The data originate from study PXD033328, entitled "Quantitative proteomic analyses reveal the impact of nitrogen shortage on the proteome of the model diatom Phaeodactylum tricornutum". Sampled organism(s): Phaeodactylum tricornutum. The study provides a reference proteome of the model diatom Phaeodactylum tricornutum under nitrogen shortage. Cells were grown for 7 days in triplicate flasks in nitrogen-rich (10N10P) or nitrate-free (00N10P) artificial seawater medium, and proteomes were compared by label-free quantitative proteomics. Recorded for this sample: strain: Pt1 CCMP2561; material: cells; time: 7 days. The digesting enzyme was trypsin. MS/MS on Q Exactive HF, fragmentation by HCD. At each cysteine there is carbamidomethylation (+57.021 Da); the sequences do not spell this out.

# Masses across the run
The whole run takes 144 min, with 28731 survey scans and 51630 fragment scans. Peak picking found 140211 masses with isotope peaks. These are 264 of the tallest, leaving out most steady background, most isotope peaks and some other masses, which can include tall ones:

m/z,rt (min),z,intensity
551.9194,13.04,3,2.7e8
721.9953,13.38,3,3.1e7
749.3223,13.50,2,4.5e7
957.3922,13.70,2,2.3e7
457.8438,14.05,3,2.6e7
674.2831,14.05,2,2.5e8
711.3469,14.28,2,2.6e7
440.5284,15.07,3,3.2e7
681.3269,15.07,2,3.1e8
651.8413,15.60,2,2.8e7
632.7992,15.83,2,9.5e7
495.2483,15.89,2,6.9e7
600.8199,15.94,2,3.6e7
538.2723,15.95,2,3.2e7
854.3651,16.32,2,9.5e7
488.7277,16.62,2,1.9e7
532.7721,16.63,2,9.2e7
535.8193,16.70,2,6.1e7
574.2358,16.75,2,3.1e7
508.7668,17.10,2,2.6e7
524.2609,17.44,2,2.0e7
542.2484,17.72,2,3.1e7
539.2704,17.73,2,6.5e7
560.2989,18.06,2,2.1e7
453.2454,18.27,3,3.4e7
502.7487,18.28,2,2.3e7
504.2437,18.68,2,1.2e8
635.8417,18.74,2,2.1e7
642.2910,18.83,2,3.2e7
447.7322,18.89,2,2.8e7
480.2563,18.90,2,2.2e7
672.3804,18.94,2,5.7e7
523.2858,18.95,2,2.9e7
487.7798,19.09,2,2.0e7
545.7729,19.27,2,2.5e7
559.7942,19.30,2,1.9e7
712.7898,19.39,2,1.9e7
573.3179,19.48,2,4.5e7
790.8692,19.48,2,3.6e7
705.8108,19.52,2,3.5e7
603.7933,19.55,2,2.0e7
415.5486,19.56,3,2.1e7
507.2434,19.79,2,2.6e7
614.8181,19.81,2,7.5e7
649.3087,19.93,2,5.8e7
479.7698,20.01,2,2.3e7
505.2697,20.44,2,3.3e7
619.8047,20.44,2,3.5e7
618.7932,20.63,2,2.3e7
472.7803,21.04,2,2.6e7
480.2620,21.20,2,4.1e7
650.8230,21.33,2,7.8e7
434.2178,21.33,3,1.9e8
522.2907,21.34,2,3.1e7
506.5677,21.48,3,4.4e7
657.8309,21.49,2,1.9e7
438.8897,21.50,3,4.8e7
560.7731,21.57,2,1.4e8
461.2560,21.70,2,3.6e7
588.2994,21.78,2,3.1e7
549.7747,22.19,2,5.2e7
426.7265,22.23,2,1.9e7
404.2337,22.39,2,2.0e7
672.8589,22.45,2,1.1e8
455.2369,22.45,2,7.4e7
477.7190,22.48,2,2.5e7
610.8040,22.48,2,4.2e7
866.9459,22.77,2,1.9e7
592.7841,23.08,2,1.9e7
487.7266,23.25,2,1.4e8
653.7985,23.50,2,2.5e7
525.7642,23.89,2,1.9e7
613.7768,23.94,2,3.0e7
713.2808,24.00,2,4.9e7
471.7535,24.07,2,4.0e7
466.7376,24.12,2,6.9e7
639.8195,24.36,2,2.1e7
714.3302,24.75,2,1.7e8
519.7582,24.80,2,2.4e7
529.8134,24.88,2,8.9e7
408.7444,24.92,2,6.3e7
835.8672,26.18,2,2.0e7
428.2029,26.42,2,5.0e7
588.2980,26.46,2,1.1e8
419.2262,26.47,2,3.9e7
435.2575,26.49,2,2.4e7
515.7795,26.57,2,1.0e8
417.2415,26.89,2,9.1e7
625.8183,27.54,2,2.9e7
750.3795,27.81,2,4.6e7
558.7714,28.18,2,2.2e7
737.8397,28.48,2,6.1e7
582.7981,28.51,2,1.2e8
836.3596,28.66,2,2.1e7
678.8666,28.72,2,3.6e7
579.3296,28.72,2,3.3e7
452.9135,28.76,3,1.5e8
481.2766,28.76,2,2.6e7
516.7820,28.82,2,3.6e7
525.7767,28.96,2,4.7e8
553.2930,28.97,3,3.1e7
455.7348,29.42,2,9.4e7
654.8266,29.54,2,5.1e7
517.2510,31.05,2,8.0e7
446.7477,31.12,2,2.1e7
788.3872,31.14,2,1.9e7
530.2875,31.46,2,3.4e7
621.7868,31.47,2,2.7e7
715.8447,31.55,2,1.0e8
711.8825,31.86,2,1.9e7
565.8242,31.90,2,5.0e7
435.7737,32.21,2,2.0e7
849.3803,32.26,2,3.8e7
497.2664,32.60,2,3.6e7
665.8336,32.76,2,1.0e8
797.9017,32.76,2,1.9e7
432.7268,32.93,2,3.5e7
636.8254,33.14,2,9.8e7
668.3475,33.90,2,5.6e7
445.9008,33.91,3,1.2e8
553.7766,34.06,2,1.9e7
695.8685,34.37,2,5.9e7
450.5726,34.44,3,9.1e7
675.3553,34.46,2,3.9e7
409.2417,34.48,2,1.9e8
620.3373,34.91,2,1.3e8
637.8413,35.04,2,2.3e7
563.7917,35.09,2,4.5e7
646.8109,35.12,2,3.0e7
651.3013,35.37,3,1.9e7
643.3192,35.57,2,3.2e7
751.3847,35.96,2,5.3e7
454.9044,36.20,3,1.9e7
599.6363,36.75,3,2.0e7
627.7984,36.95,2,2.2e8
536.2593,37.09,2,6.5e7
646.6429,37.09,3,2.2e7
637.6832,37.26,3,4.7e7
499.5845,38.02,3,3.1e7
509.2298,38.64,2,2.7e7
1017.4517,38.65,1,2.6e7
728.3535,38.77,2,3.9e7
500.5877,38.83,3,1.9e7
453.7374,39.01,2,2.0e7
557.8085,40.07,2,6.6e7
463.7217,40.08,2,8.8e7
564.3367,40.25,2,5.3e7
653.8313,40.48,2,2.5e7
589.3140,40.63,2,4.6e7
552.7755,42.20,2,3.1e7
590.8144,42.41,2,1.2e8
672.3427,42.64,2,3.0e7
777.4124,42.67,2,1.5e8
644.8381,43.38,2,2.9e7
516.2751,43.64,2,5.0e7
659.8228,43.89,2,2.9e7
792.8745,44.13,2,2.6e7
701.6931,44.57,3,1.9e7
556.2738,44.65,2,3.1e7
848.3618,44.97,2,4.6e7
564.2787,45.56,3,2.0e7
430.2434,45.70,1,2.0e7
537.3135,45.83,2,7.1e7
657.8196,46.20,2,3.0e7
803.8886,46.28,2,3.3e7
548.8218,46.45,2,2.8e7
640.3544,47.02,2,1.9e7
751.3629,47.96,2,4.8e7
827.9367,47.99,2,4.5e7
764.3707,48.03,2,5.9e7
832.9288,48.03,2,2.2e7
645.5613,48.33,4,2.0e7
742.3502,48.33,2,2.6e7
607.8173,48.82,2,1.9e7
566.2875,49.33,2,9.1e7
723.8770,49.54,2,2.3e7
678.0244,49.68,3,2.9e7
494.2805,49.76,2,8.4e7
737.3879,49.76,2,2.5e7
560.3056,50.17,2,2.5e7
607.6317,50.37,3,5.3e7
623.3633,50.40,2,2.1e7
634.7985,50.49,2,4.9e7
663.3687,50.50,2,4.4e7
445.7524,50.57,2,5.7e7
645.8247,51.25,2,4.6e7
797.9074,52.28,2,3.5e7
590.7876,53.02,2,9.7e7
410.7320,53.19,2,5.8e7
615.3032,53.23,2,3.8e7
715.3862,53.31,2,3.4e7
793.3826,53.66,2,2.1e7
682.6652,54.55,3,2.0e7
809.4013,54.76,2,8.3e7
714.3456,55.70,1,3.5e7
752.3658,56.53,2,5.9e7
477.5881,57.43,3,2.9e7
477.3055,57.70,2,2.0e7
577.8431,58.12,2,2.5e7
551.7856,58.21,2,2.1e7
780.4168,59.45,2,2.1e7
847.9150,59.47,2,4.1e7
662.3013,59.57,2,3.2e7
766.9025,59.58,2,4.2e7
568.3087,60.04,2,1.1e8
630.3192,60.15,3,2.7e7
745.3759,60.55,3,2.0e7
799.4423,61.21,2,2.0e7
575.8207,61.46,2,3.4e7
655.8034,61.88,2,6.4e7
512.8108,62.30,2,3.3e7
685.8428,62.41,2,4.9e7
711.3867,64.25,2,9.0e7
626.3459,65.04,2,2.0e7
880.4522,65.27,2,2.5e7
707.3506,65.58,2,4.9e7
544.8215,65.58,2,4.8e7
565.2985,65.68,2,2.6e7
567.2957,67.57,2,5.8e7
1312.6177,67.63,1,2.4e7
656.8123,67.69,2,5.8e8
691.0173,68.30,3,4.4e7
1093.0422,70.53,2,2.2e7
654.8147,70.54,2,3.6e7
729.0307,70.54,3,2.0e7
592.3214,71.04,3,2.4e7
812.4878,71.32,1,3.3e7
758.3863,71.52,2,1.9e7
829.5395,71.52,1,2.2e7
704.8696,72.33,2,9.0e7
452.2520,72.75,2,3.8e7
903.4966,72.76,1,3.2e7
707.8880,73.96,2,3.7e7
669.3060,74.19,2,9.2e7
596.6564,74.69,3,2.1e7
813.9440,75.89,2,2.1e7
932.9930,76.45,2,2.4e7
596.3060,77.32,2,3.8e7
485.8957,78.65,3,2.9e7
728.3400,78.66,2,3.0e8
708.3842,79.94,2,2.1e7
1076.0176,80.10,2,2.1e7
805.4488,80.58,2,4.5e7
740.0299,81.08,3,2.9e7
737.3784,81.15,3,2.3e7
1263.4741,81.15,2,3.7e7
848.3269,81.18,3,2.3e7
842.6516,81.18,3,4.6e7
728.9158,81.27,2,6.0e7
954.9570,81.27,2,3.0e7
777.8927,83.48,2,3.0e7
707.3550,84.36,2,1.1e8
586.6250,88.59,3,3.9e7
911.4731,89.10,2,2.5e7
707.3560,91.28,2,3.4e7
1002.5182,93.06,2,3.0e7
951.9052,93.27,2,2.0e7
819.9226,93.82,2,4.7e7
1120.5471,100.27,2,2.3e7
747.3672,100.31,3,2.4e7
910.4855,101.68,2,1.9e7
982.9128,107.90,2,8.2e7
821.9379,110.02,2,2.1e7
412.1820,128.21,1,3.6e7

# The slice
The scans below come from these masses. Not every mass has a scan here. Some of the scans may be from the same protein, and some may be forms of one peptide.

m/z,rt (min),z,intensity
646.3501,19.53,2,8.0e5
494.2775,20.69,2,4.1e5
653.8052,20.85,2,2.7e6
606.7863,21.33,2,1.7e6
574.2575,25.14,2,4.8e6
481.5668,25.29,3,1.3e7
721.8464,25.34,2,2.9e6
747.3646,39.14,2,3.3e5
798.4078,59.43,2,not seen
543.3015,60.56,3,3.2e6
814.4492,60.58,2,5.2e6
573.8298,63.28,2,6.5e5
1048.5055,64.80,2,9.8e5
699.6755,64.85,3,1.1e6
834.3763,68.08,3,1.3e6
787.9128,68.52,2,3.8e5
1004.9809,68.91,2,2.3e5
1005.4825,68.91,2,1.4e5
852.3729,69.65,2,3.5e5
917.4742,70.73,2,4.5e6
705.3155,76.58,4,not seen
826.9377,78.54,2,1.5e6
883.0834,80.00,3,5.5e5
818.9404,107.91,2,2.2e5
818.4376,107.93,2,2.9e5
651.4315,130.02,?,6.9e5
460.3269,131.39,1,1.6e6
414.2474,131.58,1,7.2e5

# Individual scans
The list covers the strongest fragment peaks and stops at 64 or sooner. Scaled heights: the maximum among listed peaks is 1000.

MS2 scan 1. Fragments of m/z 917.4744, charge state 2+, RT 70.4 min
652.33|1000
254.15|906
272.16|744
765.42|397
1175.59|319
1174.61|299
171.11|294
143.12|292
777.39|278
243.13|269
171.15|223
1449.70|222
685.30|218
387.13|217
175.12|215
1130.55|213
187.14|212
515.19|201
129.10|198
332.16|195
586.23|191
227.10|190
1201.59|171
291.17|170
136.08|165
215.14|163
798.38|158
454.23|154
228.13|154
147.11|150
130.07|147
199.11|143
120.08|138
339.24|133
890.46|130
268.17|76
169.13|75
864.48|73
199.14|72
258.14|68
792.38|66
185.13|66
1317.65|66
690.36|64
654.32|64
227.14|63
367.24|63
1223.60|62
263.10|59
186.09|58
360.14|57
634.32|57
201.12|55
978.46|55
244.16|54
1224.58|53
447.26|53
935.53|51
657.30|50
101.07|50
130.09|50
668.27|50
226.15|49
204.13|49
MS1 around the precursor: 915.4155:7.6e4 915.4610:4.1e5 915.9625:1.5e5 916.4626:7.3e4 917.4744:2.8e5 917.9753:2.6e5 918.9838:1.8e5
Fragment ions:
y1 147.11
y2 204.13
y3 291.17
y4 454.23
y6 652.33
y7 765.42
y8 864.48
y9 935.53
y11 1223.60
y13 1449.70
b2 171.11
b3 272.16
y1-H2O 129.10
y1-NH3 130.09
y6-H2O 634.32
b3-H2O 254.15
b4-H2O 367.24
a2 143.12
a3 244.16
internal LT-CO 187.14
internal PT 199.11
internal LT 215.14
internal PE 227.10
internal CQA 360.14
internal PEC 387.13
internal PECQ 515.19
internal PECQA 586.23
internal PECQAV 685.30
Q immonium 101.07
Y immonium 136.08
Shortlist:
  GLTIPECQAVLPTYSGK 0.99
Protein: Citrate synthase (PHATRDRAFT_30145, B7G9P5)

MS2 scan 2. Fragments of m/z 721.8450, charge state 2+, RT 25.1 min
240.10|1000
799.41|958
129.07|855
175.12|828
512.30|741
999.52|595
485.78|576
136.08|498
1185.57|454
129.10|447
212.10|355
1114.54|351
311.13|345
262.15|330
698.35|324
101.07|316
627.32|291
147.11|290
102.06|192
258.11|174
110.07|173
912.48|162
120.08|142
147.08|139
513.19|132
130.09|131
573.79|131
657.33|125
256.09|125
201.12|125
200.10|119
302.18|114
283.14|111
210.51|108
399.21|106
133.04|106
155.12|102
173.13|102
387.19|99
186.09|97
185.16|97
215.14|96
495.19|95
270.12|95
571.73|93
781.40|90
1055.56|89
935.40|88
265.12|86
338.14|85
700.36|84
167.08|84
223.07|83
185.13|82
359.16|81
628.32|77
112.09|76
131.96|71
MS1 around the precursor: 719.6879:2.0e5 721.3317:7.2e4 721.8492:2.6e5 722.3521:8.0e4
Fragment ions:
y1 175.12
y2 262.15
y3 399.21
y4 512.30
y5 627.32
y6 698.35
y7 799.41
y8 912.48
y9 999.52
y10 1114.54
y11 1185.57
y12++ 657.33
b2 258.11
y7-H2O 781.40
b2-H2O 240.10
b3-H2O 311.13
b5-H2O 513.19
a1 102.06
internal SL-CO 173.13
internal QA 200.10
internal SL 201.12
internal LT 215.14
internal ADSL 387.19
Q immonium 101.07
H immonium 110.07
R-NH3 immonium 112.09
Shortlist:
  EQADSLTADLHSR 0.99
Protein: Citrate synthase (PHATRDRAFT_30145, B7G9P5)

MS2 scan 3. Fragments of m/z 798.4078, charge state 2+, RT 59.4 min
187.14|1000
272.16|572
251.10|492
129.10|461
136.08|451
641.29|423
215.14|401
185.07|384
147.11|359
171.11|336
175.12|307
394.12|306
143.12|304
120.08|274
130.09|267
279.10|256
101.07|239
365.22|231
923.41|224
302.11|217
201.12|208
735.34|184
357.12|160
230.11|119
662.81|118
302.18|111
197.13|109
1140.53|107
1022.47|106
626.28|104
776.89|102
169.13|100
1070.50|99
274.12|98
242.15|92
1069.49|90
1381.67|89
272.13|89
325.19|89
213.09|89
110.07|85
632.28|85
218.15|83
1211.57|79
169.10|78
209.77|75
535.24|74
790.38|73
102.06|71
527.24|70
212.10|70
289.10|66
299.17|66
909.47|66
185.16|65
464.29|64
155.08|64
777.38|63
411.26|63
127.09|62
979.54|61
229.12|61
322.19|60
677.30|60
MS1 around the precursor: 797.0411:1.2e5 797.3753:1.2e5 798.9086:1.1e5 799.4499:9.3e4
Fragment ions:
y1 147.11
y2 218.15
y3 365.22
y4 464.29
y8 909.47
y9 1069.49
y10 1140.53
y11 1211.57
y13 1381.67
b2 215.14
b3 272.16
y1-H2O 129.10
y1-NH3 130.09
y2-NH3 201.12
b2-H2O 197.13
a2 187.14
internal GLA 242.15
Q immonium 101.07
E immonium 102.06
F immonium 120.08
y9 isotope 1070.50
Shortlist:
  TIGLAACQTESVFAK 0.99
Protein: Citrate synthase (PHATRDRAFT_30145, B7G9P5)

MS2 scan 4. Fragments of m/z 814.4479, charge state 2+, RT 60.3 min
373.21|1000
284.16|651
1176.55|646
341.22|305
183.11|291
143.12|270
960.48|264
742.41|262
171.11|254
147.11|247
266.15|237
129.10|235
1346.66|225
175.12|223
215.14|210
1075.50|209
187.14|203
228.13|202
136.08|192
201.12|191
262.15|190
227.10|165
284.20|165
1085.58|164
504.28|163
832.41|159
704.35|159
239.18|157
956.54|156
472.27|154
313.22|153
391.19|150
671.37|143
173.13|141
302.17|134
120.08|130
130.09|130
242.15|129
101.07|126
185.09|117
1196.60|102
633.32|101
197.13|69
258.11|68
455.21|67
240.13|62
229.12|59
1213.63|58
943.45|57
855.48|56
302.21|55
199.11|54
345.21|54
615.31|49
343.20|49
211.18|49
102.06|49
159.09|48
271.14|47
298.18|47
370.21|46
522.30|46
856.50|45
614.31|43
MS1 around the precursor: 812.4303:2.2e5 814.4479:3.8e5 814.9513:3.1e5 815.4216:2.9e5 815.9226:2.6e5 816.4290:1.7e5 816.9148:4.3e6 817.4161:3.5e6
Fragment ions:
y1 147.11
y3 373.21
y4 472.27
y6 671.37
y7 742.41
y8 855.48
y9 956.54
y10 1085.58
y11 1213.63
b2 201.12
b3 302.17
y1-H2O 129.10
y1-NH3 130.09
y11-NH3 1196.60
b2-H2O 183.11
b3-H2O 284.16
a2 173.13
internal AAQ 271.14
internal TLQ 343.20
internal AAQV 370.21
Q immonium 101.07
E immonium 102.06
Shortlist:
  VTTLQETLAAQVPEK 0.99
Protein: Citrate synthase (PHATRDRAFT_30145, B7G9P5)

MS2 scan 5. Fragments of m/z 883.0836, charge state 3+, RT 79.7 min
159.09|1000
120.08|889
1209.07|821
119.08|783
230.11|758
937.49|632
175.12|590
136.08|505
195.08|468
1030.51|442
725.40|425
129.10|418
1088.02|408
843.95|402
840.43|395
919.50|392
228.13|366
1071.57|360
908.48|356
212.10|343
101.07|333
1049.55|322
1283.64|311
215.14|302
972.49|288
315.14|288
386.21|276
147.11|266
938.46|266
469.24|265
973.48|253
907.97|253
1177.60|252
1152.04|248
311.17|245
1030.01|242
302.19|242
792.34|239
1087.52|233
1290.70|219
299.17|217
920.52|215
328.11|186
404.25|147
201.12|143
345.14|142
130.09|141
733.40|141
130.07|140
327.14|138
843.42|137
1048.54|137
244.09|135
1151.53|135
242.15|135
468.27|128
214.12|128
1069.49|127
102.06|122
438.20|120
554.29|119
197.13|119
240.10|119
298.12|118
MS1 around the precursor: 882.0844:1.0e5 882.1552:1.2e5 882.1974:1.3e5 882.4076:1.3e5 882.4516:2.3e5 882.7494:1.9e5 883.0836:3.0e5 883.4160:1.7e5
Fragment ions:
y1 175.12
y10 1071.57
y16++ 907.97
y17++ 972.49
y18++ 1030.01
y19++ 1087.52
y21++ 1209.07
b2 230.11
b3 345.14
b2-H2O 212.10
b3-NH3 328.11
Q immonium 101.07
E immonium 102.06
F immonium 120.08
y16++ isotope 908.48
y18++ isotope 1030.51
y19++ isotope 1088.02
Shortlist:
  TQDQDDEEFVRPDAAEQELAALR via the M+1 peak 0.90
Protein: DWNN domain-containing protein (PHATRDRAFT_46285, B7G0Q1)

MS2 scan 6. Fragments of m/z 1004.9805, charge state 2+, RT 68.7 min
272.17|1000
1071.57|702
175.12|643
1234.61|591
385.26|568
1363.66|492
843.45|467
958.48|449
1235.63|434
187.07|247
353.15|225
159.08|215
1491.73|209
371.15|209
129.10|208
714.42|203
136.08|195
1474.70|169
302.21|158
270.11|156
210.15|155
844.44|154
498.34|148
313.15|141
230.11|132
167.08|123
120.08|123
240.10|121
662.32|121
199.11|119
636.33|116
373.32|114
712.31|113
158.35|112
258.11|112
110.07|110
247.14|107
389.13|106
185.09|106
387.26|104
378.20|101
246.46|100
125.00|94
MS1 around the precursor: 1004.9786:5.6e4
Fragment ions:
y1 175.12
y2 272.17
y3 385.26
y4 498.34
y6 714.42
y7 843.45
y8 958.48
y9 1071.57
y10 1234.61
y11 1363.66
y12 1491.73
b2 187.07
y12-NH3 1474.70
b3-H2O 270.11
b4-H2O 371.15
a2 159.08
internal TQ 230.11
internal QE-H2O 240.10
internal QE 258.11
Y immonium 136.08
Shortlist:
  DATTQQEYLDESEILPR via the M+1 peak 0.99
Protein: DWNN domain-containing protein (PHATRDRAFT_46285, B7G0Q1)

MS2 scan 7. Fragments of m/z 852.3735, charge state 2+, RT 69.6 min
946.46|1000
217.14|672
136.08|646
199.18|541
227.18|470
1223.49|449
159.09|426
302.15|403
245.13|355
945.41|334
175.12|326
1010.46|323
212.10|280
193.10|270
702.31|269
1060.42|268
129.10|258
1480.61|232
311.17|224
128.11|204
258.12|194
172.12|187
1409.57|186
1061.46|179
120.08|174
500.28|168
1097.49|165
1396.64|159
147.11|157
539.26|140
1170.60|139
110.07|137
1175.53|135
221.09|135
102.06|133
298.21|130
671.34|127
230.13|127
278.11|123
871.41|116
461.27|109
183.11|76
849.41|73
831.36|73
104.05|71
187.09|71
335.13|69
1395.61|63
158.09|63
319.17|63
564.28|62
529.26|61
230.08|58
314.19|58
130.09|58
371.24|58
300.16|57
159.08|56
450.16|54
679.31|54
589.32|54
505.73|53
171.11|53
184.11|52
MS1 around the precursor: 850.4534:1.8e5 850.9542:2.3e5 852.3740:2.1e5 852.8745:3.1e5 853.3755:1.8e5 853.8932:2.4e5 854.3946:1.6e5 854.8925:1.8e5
Fragment ions:
y1 175.12
y4 564.28
y5 679.31
y8 1010.46
y8++ 505.73
b2 245.13
b3 302.15
y1-NH3 158.09
y3-CH4SO 371.24
y4-CH4SO 500.28
y8-CH4SO 946.46
y10-CH4SO 1175.53
y12-CH4SO 1395.61
a2 217.14
internal GYN 335.13
internal GYND 450.16
E immonium 102.06
M immonium 104.05
F immonium 120.08
Y immonium 136.08
Shortlist:
  MLGYNDPSFDELM(ox)R 0.90
Protein: Citrate synthase (PHATRDRAFT_30145, B7G9P5)

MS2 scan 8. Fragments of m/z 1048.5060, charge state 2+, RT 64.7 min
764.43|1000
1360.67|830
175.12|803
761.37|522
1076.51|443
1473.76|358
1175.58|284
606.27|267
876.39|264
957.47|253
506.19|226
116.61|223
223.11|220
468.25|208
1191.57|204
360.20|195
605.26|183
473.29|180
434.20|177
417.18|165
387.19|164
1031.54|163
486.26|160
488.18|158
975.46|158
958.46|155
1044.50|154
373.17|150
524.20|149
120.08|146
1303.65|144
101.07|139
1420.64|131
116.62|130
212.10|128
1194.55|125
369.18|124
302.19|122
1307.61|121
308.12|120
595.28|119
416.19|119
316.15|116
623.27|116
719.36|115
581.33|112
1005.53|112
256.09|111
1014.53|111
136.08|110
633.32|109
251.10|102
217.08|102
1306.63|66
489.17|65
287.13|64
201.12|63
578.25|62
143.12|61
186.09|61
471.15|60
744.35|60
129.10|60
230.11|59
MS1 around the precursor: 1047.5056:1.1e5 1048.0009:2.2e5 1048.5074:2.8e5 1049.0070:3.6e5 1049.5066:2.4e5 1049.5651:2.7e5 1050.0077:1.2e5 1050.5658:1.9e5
Fragment ions:
y1 175.12
y4 360.20
y5 473.29
y6 633.32
y7 761.37
y8 876.39
y9 975.46
y10 1076.51
y11 1175.58
y12 1303.65
y13 1360.67
y14 1473.76
b2 251.10
b3 308.12
b5 524.20
b6 623.27
y7-NH3 744.35
y9-H2O 957.47
b5-H2O 506.19
b6-H2O 605.26
a2 223.11
a6 595.28
internal GQ 186.09
internal VT 201.12
internal SE 217.08
internal SEV 316.15
internal GSEV 373.17
Q immonium 101.07
Y immonium 136.08
Shortlist:
  SYGSEVIGQVTVDQCIGGAR 0.99
Protein: Citrate synthase (PHATRDRAFT_30145, B7G9P5)

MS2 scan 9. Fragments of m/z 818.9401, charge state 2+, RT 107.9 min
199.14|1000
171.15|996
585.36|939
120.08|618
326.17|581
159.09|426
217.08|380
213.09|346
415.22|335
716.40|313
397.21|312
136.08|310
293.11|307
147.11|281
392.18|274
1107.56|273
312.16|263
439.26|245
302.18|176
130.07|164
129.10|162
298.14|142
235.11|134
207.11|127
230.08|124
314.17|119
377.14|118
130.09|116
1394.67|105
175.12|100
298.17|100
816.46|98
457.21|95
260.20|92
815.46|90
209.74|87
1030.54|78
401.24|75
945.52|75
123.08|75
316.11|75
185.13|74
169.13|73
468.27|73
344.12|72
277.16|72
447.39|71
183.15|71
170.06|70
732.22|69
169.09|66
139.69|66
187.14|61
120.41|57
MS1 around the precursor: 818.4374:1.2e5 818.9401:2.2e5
Fragment ions:
y1 147.11
y2 260.20
y5 585.36
y6 716.40
y7 815.46
y9 1107.56
b2 199.14
b3 314.17
b4 415.22
y1-H2O 129.10
y1-NH3 130.09
b4-H2O 397.21
a2 171.15
internal PD 213.09
internal DT 217.08
internal YE 293.11
internal PDI 326.17
internal MPD 344.12
internal YEV 392.18
internal PDIL 439.26
internal EVMP 457.21
Y immonium 136.08
y7 isotope 816.46
Shortlist:
  VVDTIYEVMPDILK via the M+2 peak 0.99
Protein: Citrate synthase (PHATRDRAFT_30145, B7G9P5)

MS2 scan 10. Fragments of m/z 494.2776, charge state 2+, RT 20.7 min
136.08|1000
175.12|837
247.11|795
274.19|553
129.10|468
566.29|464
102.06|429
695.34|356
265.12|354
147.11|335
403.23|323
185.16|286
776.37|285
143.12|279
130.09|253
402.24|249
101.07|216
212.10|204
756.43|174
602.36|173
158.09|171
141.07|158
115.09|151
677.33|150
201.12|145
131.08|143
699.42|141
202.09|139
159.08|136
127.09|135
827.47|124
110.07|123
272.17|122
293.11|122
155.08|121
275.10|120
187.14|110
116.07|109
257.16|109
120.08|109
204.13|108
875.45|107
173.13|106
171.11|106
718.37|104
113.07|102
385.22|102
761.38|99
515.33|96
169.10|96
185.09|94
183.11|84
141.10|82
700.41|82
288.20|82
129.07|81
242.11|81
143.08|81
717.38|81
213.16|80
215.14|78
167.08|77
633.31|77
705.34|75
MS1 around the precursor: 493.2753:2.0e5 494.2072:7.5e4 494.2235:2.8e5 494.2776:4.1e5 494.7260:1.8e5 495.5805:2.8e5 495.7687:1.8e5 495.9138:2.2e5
Fragment ions:
y1 175.12
y4 402.24
y5 515.33
y6 602.36
y7 699.42
y8 756.43
y9 827.47
b2 159.08
y1-NH3 158.09
y4-NH3 385.22
b2-H2O 141.07
b3-H2O 212.10
b7-H2O 566.29
a2 131.08
internal GPS 242.11
Shortlist:
  GTAGPSLGVAR via the M+2 peak 0.98
Protein: DWNN domain-containing protein (PHATRDRAFT_46285, B7G0Q1)

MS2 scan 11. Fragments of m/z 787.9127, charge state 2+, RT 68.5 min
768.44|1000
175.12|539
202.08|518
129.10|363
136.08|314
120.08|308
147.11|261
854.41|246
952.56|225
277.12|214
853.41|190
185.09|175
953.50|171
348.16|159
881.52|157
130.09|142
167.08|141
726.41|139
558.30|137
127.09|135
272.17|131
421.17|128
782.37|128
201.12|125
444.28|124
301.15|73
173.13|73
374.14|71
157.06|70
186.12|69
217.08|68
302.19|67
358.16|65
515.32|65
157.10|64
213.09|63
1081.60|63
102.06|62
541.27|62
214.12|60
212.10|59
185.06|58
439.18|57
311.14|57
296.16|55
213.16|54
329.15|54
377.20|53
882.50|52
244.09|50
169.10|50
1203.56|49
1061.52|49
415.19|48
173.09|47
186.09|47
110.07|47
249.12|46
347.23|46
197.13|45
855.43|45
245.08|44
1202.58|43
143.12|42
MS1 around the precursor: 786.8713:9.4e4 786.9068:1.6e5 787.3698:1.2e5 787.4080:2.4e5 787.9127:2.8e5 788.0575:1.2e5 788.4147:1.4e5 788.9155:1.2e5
Fragment ions:
y1 175.12
y6 558.30
y8 768.44
y9 881.52
y10 952.56
y11 1081.60
y6-NH3 541.27
b4-H2O 329.15
internal FEA 348.16
E immonium 102.06
F immonium 120.08
Shortlist:
  SGTTFEALPLPGSAAR 0.90
Protein: DWNN domain-containing protein (PHATRDRAFT_46285, B7G0Q1)

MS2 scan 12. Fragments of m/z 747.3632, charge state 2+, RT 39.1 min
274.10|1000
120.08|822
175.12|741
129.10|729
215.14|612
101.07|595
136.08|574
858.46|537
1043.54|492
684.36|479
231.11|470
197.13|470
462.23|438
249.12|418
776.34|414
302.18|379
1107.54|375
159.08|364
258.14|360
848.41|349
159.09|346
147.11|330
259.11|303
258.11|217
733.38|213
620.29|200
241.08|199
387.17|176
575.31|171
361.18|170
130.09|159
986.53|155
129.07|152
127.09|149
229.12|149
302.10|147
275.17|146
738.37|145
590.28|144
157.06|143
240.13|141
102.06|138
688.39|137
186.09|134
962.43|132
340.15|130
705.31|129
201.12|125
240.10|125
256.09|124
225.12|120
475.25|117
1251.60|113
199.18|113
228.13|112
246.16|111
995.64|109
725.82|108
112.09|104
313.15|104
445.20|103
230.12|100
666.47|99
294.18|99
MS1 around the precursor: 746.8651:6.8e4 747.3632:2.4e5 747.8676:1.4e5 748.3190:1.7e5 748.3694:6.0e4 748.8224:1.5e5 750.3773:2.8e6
Fragment ions:
y1 175.12
y3 361.18
y4 462.23
y5 575.31
y6 688.39
y10 1107.54
b2 159.08
b3 274.10
y4-NH3 445.20
y9-CH4SO 986.53
y10-CH4SO 1043.54
b3-H2O 256.09
p-H2O++ 738.37
Q immonium 101.07
E immonium 102.06
R-NH3 immonium 112.09
Shortlist:
  TGDLGQSM(ox)LLTGER 0.95
Protein: Cobalamin adenosyltransferase-like domain-containing protein (PTTT1_LOCUS10456, A0A8J9SR44)
Likely co-fragmented peptide: EFQEWADDAEQK/2 at m/z 748.32, with y1 147.11, y2 275.17, y4 475.25, y5 590.28, y6 705.31, y7 776.34

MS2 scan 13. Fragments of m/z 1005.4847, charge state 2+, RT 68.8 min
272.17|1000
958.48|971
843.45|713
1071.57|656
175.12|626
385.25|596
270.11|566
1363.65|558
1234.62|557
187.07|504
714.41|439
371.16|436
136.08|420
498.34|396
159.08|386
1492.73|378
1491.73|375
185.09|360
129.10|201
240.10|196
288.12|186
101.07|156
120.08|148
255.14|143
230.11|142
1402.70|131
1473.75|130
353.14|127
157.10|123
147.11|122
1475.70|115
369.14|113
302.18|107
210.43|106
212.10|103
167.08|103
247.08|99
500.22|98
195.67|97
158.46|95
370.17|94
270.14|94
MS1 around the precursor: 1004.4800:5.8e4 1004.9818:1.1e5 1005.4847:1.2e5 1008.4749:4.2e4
Fragment ions:
y1 175.12
y2 272.17
y3 385.25
y4 498.34
y6 714.41
y7 843.45
y8 958.48
y9 1071.57
y10 1234.62
y12 1491.73
b2 187.07
b3 288.12
y2-NH3 255.14
b3-H2O 270.11
b4-H2O 371.16
a2 159.08
internal TQ-H2O 212.10
internal TQ 230.11
Q immonium 101.07
Y immonium 136.08
y12 isotope 1492.73
Shortlist:
  DATTQQEYLDESEILPR via the M+2 peak 0.99
Protein: DWNN domain-containing protein (PHATRDRAFT_46285, B7G0Q1)

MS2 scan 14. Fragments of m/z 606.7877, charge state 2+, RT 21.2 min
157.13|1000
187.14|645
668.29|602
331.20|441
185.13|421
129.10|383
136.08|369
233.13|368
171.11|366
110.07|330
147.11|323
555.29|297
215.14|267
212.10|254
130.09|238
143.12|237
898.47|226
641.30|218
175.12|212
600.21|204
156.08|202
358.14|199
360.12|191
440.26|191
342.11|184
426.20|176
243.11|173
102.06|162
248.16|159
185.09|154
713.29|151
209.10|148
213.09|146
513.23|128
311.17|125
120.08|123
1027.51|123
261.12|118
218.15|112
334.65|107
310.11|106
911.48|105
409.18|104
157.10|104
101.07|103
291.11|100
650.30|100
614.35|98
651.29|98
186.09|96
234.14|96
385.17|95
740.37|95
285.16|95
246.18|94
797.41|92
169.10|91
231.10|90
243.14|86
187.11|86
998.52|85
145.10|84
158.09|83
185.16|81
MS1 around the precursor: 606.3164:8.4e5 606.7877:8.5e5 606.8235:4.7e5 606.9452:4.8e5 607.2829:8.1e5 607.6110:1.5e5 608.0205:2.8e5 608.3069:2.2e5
Fragment ions:
y1 156.08
y2 243.11
y3 358.14
y6++ 334.65
b2 171.11
b3 285.16
y6-H2O 650.30
a2 143.12
internal PNV 311.17
internal PNVD 426.20
internal PNVDS 513.23
H immonium 110.07
Y immonium 136.08
Shortlist:
  VANPYPNVDSH 0.70
Protein: Citrate synthase (PHATRDRAFT_30145, B7G9P5), if the peptide is right

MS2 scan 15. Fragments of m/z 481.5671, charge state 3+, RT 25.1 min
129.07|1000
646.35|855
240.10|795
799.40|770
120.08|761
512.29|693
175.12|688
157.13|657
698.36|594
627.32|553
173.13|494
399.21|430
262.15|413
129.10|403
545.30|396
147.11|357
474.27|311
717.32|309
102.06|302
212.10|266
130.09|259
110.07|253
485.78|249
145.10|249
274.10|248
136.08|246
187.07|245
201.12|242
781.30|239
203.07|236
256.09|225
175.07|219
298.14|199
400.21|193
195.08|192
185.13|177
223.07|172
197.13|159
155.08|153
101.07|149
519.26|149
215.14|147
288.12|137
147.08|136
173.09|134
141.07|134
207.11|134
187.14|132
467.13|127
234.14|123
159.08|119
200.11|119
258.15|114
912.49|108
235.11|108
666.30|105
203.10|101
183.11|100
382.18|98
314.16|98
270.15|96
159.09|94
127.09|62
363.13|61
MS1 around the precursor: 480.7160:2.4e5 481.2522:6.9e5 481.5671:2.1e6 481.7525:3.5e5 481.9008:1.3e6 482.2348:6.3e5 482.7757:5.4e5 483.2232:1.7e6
Same neutral mass as scan 2, at another charge and at about the same time. Shared peaks include scan 2's y1, y2, y3, y4, y5, y6, y7 and y8.
Fragment ions:
y1 175.12
y2 262.15
y3 399.21
y3++ 200.11
y4 512.29
y5 627.32
y5++ 314.16
y6 698.36
y7 799.40
y7++ 400.21
y8 912.49
y3-NH3 382.18
b2-H2O 240.10
a1 102.06
internal ADS-H2O 256.09
internal ADS 274.10
internal TAD 288.12
Q immonium 101.07
H immonium 110.07
Shortlist:
  EQADSLTADLHSR 0.99
Protein: Citrate synthase (PHATRDRAFT_30145, B7G9P5)

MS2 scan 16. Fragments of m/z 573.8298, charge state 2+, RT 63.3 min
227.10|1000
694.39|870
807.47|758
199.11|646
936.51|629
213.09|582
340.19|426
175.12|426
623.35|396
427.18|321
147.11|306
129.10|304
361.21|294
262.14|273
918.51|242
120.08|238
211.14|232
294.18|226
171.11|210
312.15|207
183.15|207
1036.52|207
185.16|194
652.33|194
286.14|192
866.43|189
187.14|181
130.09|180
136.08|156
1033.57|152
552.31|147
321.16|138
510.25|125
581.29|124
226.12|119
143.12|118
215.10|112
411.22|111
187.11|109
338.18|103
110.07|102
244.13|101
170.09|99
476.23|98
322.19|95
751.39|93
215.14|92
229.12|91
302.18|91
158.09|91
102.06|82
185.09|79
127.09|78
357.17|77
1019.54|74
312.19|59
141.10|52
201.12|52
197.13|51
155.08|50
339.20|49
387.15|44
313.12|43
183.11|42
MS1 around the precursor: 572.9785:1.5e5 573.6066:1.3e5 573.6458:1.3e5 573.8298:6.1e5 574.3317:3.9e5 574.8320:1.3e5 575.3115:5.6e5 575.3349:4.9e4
Fragment ions:
y1 175.12
y2 338.18
y4 552.31
y5 623.35
y6 694.39
y7 807.47
y8 936.51
y9 1033.57
b2 211.14
b3 340.19
y1-NH3 158.09
y2-NH3 321.16
y8-H2O 918.51
a2 183.15
a3 312.19
internal AAT-H2O 226.12
internal AAT 244.13
internal PEIA 411.22
E immonium 102.06
Y immonium 136.08
Shortlist:
  LPEIAATIYR 0.99
Protein: Citrate synthase (PHATRDRAFT_30145, B7G9P5)

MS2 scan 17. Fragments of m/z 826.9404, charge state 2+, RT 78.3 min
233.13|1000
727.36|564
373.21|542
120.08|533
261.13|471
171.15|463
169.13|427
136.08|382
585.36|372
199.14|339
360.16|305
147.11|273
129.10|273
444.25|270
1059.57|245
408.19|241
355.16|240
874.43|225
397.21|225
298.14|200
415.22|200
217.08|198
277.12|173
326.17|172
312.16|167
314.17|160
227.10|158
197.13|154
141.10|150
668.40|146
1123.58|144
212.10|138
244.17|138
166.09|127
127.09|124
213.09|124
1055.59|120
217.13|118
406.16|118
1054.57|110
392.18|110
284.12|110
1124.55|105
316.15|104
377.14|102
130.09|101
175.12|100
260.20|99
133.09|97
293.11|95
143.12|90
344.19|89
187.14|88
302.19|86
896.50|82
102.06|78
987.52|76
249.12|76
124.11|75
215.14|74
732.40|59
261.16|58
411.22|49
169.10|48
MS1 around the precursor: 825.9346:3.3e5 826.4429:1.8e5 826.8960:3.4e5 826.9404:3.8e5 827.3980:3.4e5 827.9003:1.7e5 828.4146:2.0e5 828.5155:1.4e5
Fragment ions:
y1 147.11
y2 260.20
y5 585.36
y6 732.40
y9 1123.58
b2 199.14
b3 314.17
b4 415.22
y1-H2O 129.10
y1-NH3 130.09
y6-CH4SO 668.40
y9-CH4SO 1059.57
b4-H2O 397.21
a2 171.15
internal PDI 326.17
internal YEV 392.18
E immonium 102.06
Y immonium 136.08
Shortlist:
  VVDTIYEVM(ox)PDILK via the M+2 peak 0.99
Protein: Citrate synthase (PHATRDRAFT_30145, B7G9P5)

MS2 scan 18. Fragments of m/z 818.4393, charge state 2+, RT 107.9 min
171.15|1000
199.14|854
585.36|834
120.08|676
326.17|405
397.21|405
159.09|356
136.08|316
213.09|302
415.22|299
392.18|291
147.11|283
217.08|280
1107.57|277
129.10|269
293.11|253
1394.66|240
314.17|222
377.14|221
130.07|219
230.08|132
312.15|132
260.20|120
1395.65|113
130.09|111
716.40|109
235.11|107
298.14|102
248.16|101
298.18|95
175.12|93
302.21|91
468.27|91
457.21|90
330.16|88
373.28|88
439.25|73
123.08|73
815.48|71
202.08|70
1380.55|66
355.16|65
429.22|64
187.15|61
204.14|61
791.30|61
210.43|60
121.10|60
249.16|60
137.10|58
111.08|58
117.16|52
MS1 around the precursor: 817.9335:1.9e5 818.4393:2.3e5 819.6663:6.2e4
Fragment ions:
y1 147.11
y2 260.20
y3 373.28
y5 585.36
y6 716.40
y7 815.48
y9 1107.57
b2 199.14
b3 314.17
b4 415.22
y1-H2O 129.10
y1-NH3 130.09
b4-H2O 397.21
a2 171.15
internal PD 213.09
internal DT 217.08
internal YE 293.11
internal DTI-H2O 312.15
internal PDI 326.17
internal DTI 330.16
internal YEV 392.18
internal PDIL 439.25
internal EVMP 457.21
Y immonium 136.08
Shortlist:
  VVDTIYEVMPDILK via the M+1 peak 0.99
Protein: Citrate synthase (PHATRDRAFT_30145, B7G9P5)

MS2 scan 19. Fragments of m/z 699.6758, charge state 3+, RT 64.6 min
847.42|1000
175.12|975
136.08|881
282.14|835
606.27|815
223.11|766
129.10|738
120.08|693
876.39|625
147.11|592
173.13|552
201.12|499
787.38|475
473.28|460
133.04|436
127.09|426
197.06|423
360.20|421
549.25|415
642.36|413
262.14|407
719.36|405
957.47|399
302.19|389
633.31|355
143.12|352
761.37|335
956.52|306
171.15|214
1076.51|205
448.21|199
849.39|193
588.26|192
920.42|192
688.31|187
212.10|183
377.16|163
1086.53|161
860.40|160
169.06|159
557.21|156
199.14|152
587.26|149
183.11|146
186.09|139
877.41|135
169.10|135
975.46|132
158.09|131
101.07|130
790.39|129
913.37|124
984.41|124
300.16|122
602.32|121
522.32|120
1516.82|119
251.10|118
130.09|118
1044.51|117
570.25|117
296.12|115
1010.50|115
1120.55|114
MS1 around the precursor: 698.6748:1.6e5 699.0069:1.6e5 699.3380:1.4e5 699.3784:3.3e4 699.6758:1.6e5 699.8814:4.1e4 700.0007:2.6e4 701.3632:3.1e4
Fragment ions:
y1 175.12
y4 360.20
y5 473.28
y6 633.31
y7 761.37
y8 876.39
y9 975.46
y10 1076.51
b2 251.10
y1-NH3 158.09
a2 223.11
internal GGA 186.09
Q immonium 101.07
C(cam) immonium 133.04
Y immonium 136.08
Shortlist:
  SYGSEVIGQVTVDQCIGGAR via the M+1 peak 0.90
Protein: Citrate synthase (PHATRDRAFT_30145, B7G9P5)

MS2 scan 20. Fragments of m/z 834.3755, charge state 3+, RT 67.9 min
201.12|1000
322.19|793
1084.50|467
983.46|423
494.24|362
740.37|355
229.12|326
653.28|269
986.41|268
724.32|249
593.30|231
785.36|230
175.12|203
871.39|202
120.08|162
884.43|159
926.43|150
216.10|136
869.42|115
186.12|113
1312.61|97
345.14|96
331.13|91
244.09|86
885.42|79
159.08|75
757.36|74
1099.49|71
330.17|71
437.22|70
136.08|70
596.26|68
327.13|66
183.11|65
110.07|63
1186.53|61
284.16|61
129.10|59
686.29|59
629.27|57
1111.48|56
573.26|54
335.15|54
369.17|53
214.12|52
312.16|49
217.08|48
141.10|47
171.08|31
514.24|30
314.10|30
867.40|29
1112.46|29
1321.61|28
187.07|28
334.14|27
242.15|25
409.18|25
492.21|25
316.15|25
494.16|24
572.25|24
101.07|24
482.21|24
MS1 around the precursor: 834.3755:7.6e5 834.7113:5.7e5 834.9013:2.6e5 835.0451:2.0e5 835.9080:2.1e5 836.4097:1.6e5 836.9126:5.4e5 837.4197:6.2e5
Fragment ions:
y1 175.12
y2 335.15
y3 482.21
y4 596.26
y5 653.28
y6 724.32
y7 871.39
y8 986.41
y9 1099.49
y10 1186.53
b2 214.12
b4 514.24
b5 629.27
b6 686.29
b7 785.36
b8 884.43
b8-NH3 867.40
a2 186.12
a7 757.36
internal SLD 316.15
internal QDT-H2O 327.13
internal SQD 331.13
internal DFA 334.14
internal QDT 345.14
internal HDGV 409.18
Q immonium 101.07
H immonium 110.07
F immonium 120.08
Y immonium 136.08
Shortlist:
  NVYHDGVVSQDTSLDFAGNFCR 0.99
Protein: Citrate synthase (PHATRDRAFT_30145, B7G9P5)

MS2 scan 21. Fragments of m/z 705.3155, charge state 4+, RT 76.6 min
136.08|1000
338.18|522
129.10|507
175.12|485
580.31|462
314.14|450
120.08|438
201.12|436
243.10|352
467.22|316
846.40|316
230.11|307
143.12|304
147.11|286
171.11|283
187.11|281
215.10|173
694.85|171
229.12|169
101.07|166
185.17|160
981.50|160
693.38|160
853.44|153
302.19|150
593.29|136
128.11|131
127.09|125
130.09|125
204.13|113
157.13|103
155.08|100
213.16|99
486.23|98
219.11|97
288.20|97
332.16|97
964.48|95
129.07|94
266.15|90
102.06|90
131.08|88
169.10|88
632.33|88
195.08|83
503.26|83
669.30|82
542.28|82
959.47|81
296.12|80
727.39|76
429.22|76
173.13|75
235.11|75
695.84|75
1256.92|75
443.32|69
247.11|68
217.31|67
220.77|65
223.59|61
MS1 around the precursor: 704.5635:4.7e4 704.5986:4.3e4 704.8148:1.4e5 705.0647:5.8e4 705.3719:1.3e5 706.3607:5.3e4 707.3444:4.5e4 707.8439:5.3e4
Fragment ions: no ion series assigned
Shortlist: none found

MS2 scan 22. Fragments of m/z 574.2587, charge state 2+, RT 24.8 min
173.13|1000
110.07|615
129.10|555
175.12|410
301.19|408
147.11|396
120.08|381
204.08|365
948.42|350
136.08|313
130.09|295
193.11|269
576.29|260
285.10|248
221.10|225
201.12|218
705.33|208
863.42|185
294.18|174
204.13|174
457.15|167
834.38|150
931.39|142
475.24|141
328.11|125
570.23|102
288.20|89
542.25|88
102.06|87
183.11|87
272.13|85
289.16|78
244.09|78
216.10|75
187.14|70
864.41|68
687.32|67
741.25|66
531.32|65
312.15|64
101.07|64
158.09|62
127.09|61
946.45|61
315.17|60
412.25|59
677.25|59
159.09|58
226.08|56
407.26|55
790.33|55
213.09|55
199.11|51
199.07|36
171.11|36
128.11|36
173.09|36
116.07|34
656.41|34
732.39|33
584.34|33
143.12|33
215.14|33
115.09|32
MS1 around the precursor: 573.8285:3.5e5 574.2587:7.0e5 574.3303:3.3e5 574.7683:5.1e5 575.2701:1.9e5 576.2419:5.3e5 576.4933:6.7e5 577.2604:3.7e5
Fragment ions:
y1 147.11
y2 294.18
y3 407.26
y7 863.42
b2 285.10
b6 741.25
y1-H2O 129.10
y1-NH3 130.09
y8-CH4SO 946.45
b2-CH4SO 221.10
b6-CH4SO 677.25
b7-CH4SO 790.33
internal PDD 328.11
internal PDDE 457.15
E immonium 102.06
H immonium 110.07
F immonium 120.08
Shortlist:
  HM(ox)PDDELFK 0.99
Protein: Citrate synthase (PHATRDRAFT_30145, B7G9P5)
Likely co-fragmented peptide: SLNEETWNR/2 at m/z 574.77, with y1 175.12, b2 201.12, y2 289.16, b3 315.17, y3 475.24, y4 576.29, y5 705.33, y6 834.38, y7 948.42

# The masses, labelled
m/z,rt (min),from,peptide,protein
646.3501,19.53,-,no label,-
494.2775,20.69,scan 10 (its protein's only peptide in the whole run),GTAGPSLGVAR via the M+2 peak,DWNN domain-containing protein (B7G0Q1) (rests on one peptide)
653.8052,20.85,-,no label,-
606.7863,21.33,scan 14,VANPYPNVDSH (uncertain),"Citrate synthase (B7G9P5), if the peptide is right"
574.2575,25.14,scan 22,HM(ox)PDDELFK,Citrate synthase (B7G9P5)
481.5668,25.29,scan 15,EQADSLTADLHSR,Citrate synthase (B7G9P5)
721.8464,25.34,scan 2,EQADSLTADLHSR,Citrate synthase (B7G9P5)
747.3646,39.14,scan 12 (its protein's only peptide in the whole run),TGDLGQSM(ox)LLTGER,Cobalamin adenosyltransferase-like domain-containing protein (A0A8J9SR44) (rests on one peptide)
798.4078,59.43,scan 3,TIGLAACQTESVFAK,Citrate synthase (B7G9P5)
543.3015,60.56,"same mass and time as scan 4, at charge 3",VTTLQETLAAQVPEK,Citrate synthase (B7G9P5)
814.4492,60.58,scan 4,VTTLQETLAAQVPEK,Citrate synthase (B7G9P5)
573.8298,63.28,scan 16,LPEIAATIYR,Citrate synthase (B7G9P5)
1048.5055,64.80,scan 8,SYGSEVIGQVTVDQCIGGAR,Citrate synthase (B7G9P5)
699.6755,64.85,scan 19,SYGSEVIGQVTVDQCIGGAR via the M+1 peak,Citrate synthase (B7G9P5)
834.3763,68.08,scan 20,NVYHDGVVSQDTSLDFAGNFCR,Citrate synthase (B7G9P5)
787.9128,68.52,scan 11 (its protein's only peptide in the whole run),SGTTFEALPLPGSAAR,DWNN domain-containing protein (B7G0Q1) (rests on one peptide)
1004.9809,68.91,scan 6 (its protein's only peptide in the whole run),DATTQQEYLDESEILPR via the M+1 peak,DWNN domain-containing protein (B7G0Q1) (rests on one peptide)
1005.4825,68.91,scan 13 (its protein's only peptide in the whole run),DATTQQEYLDESEILPR via the M+2 peak,DWNN domain-containing protein (B7G0Q1) (rests on one peptide)
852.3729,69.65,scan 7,MLGYNDPSFDELM(ox)R,Citrate synthase (B7G9P5)
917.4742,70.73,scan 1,GLTIPECQAVLPTYSGK,Citrate synthase (B7G9P5)
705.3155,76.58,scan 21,no label,-
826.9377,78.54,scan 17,VVDTIYEVM(ox)PDILK via the M+2 peak,Citrate synthase (B7G9P5)
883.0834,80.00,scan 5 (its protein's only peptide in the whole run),TQDQDDEEFVRPDAAEQELAALR via the M+1 peak,DWNN domain-containing protein (B7G0Q1) (rests on one peptide)
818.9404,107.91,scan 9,VVDTIYEVMPDILK via the M+2 peak,Citrate synthase (B7G9P5)
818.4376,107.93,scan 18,VVDTIYEVMPDILK via the M+1 peak,Citrate synthase (B7G9P5)
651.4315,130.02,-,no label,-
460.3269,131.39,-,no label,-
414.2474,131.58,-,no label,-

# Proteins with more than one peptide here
- Scans 1, 2, 3, 4, 7, 8, 9, 15, 16, 17, 18, 19, 20 and 22: 10 peptides of Citrate synthase (PHATRDRAFT_30145, B7G9P5). These scans cover residues 34-48, 58-77, 99-115, 139-151, 176-190, 216-261 and 375-397 of its 471 residues. Scan 14 may belong here too.
- Scans 5, 6, 10, 11 and 13: 4 peptides of DWNN domain-containing protein (PHATRDRAFT_46285, B7G0Q1). These scans cover residues 11-26, 54-70, 138-160 and 168-178 of its 685 residues.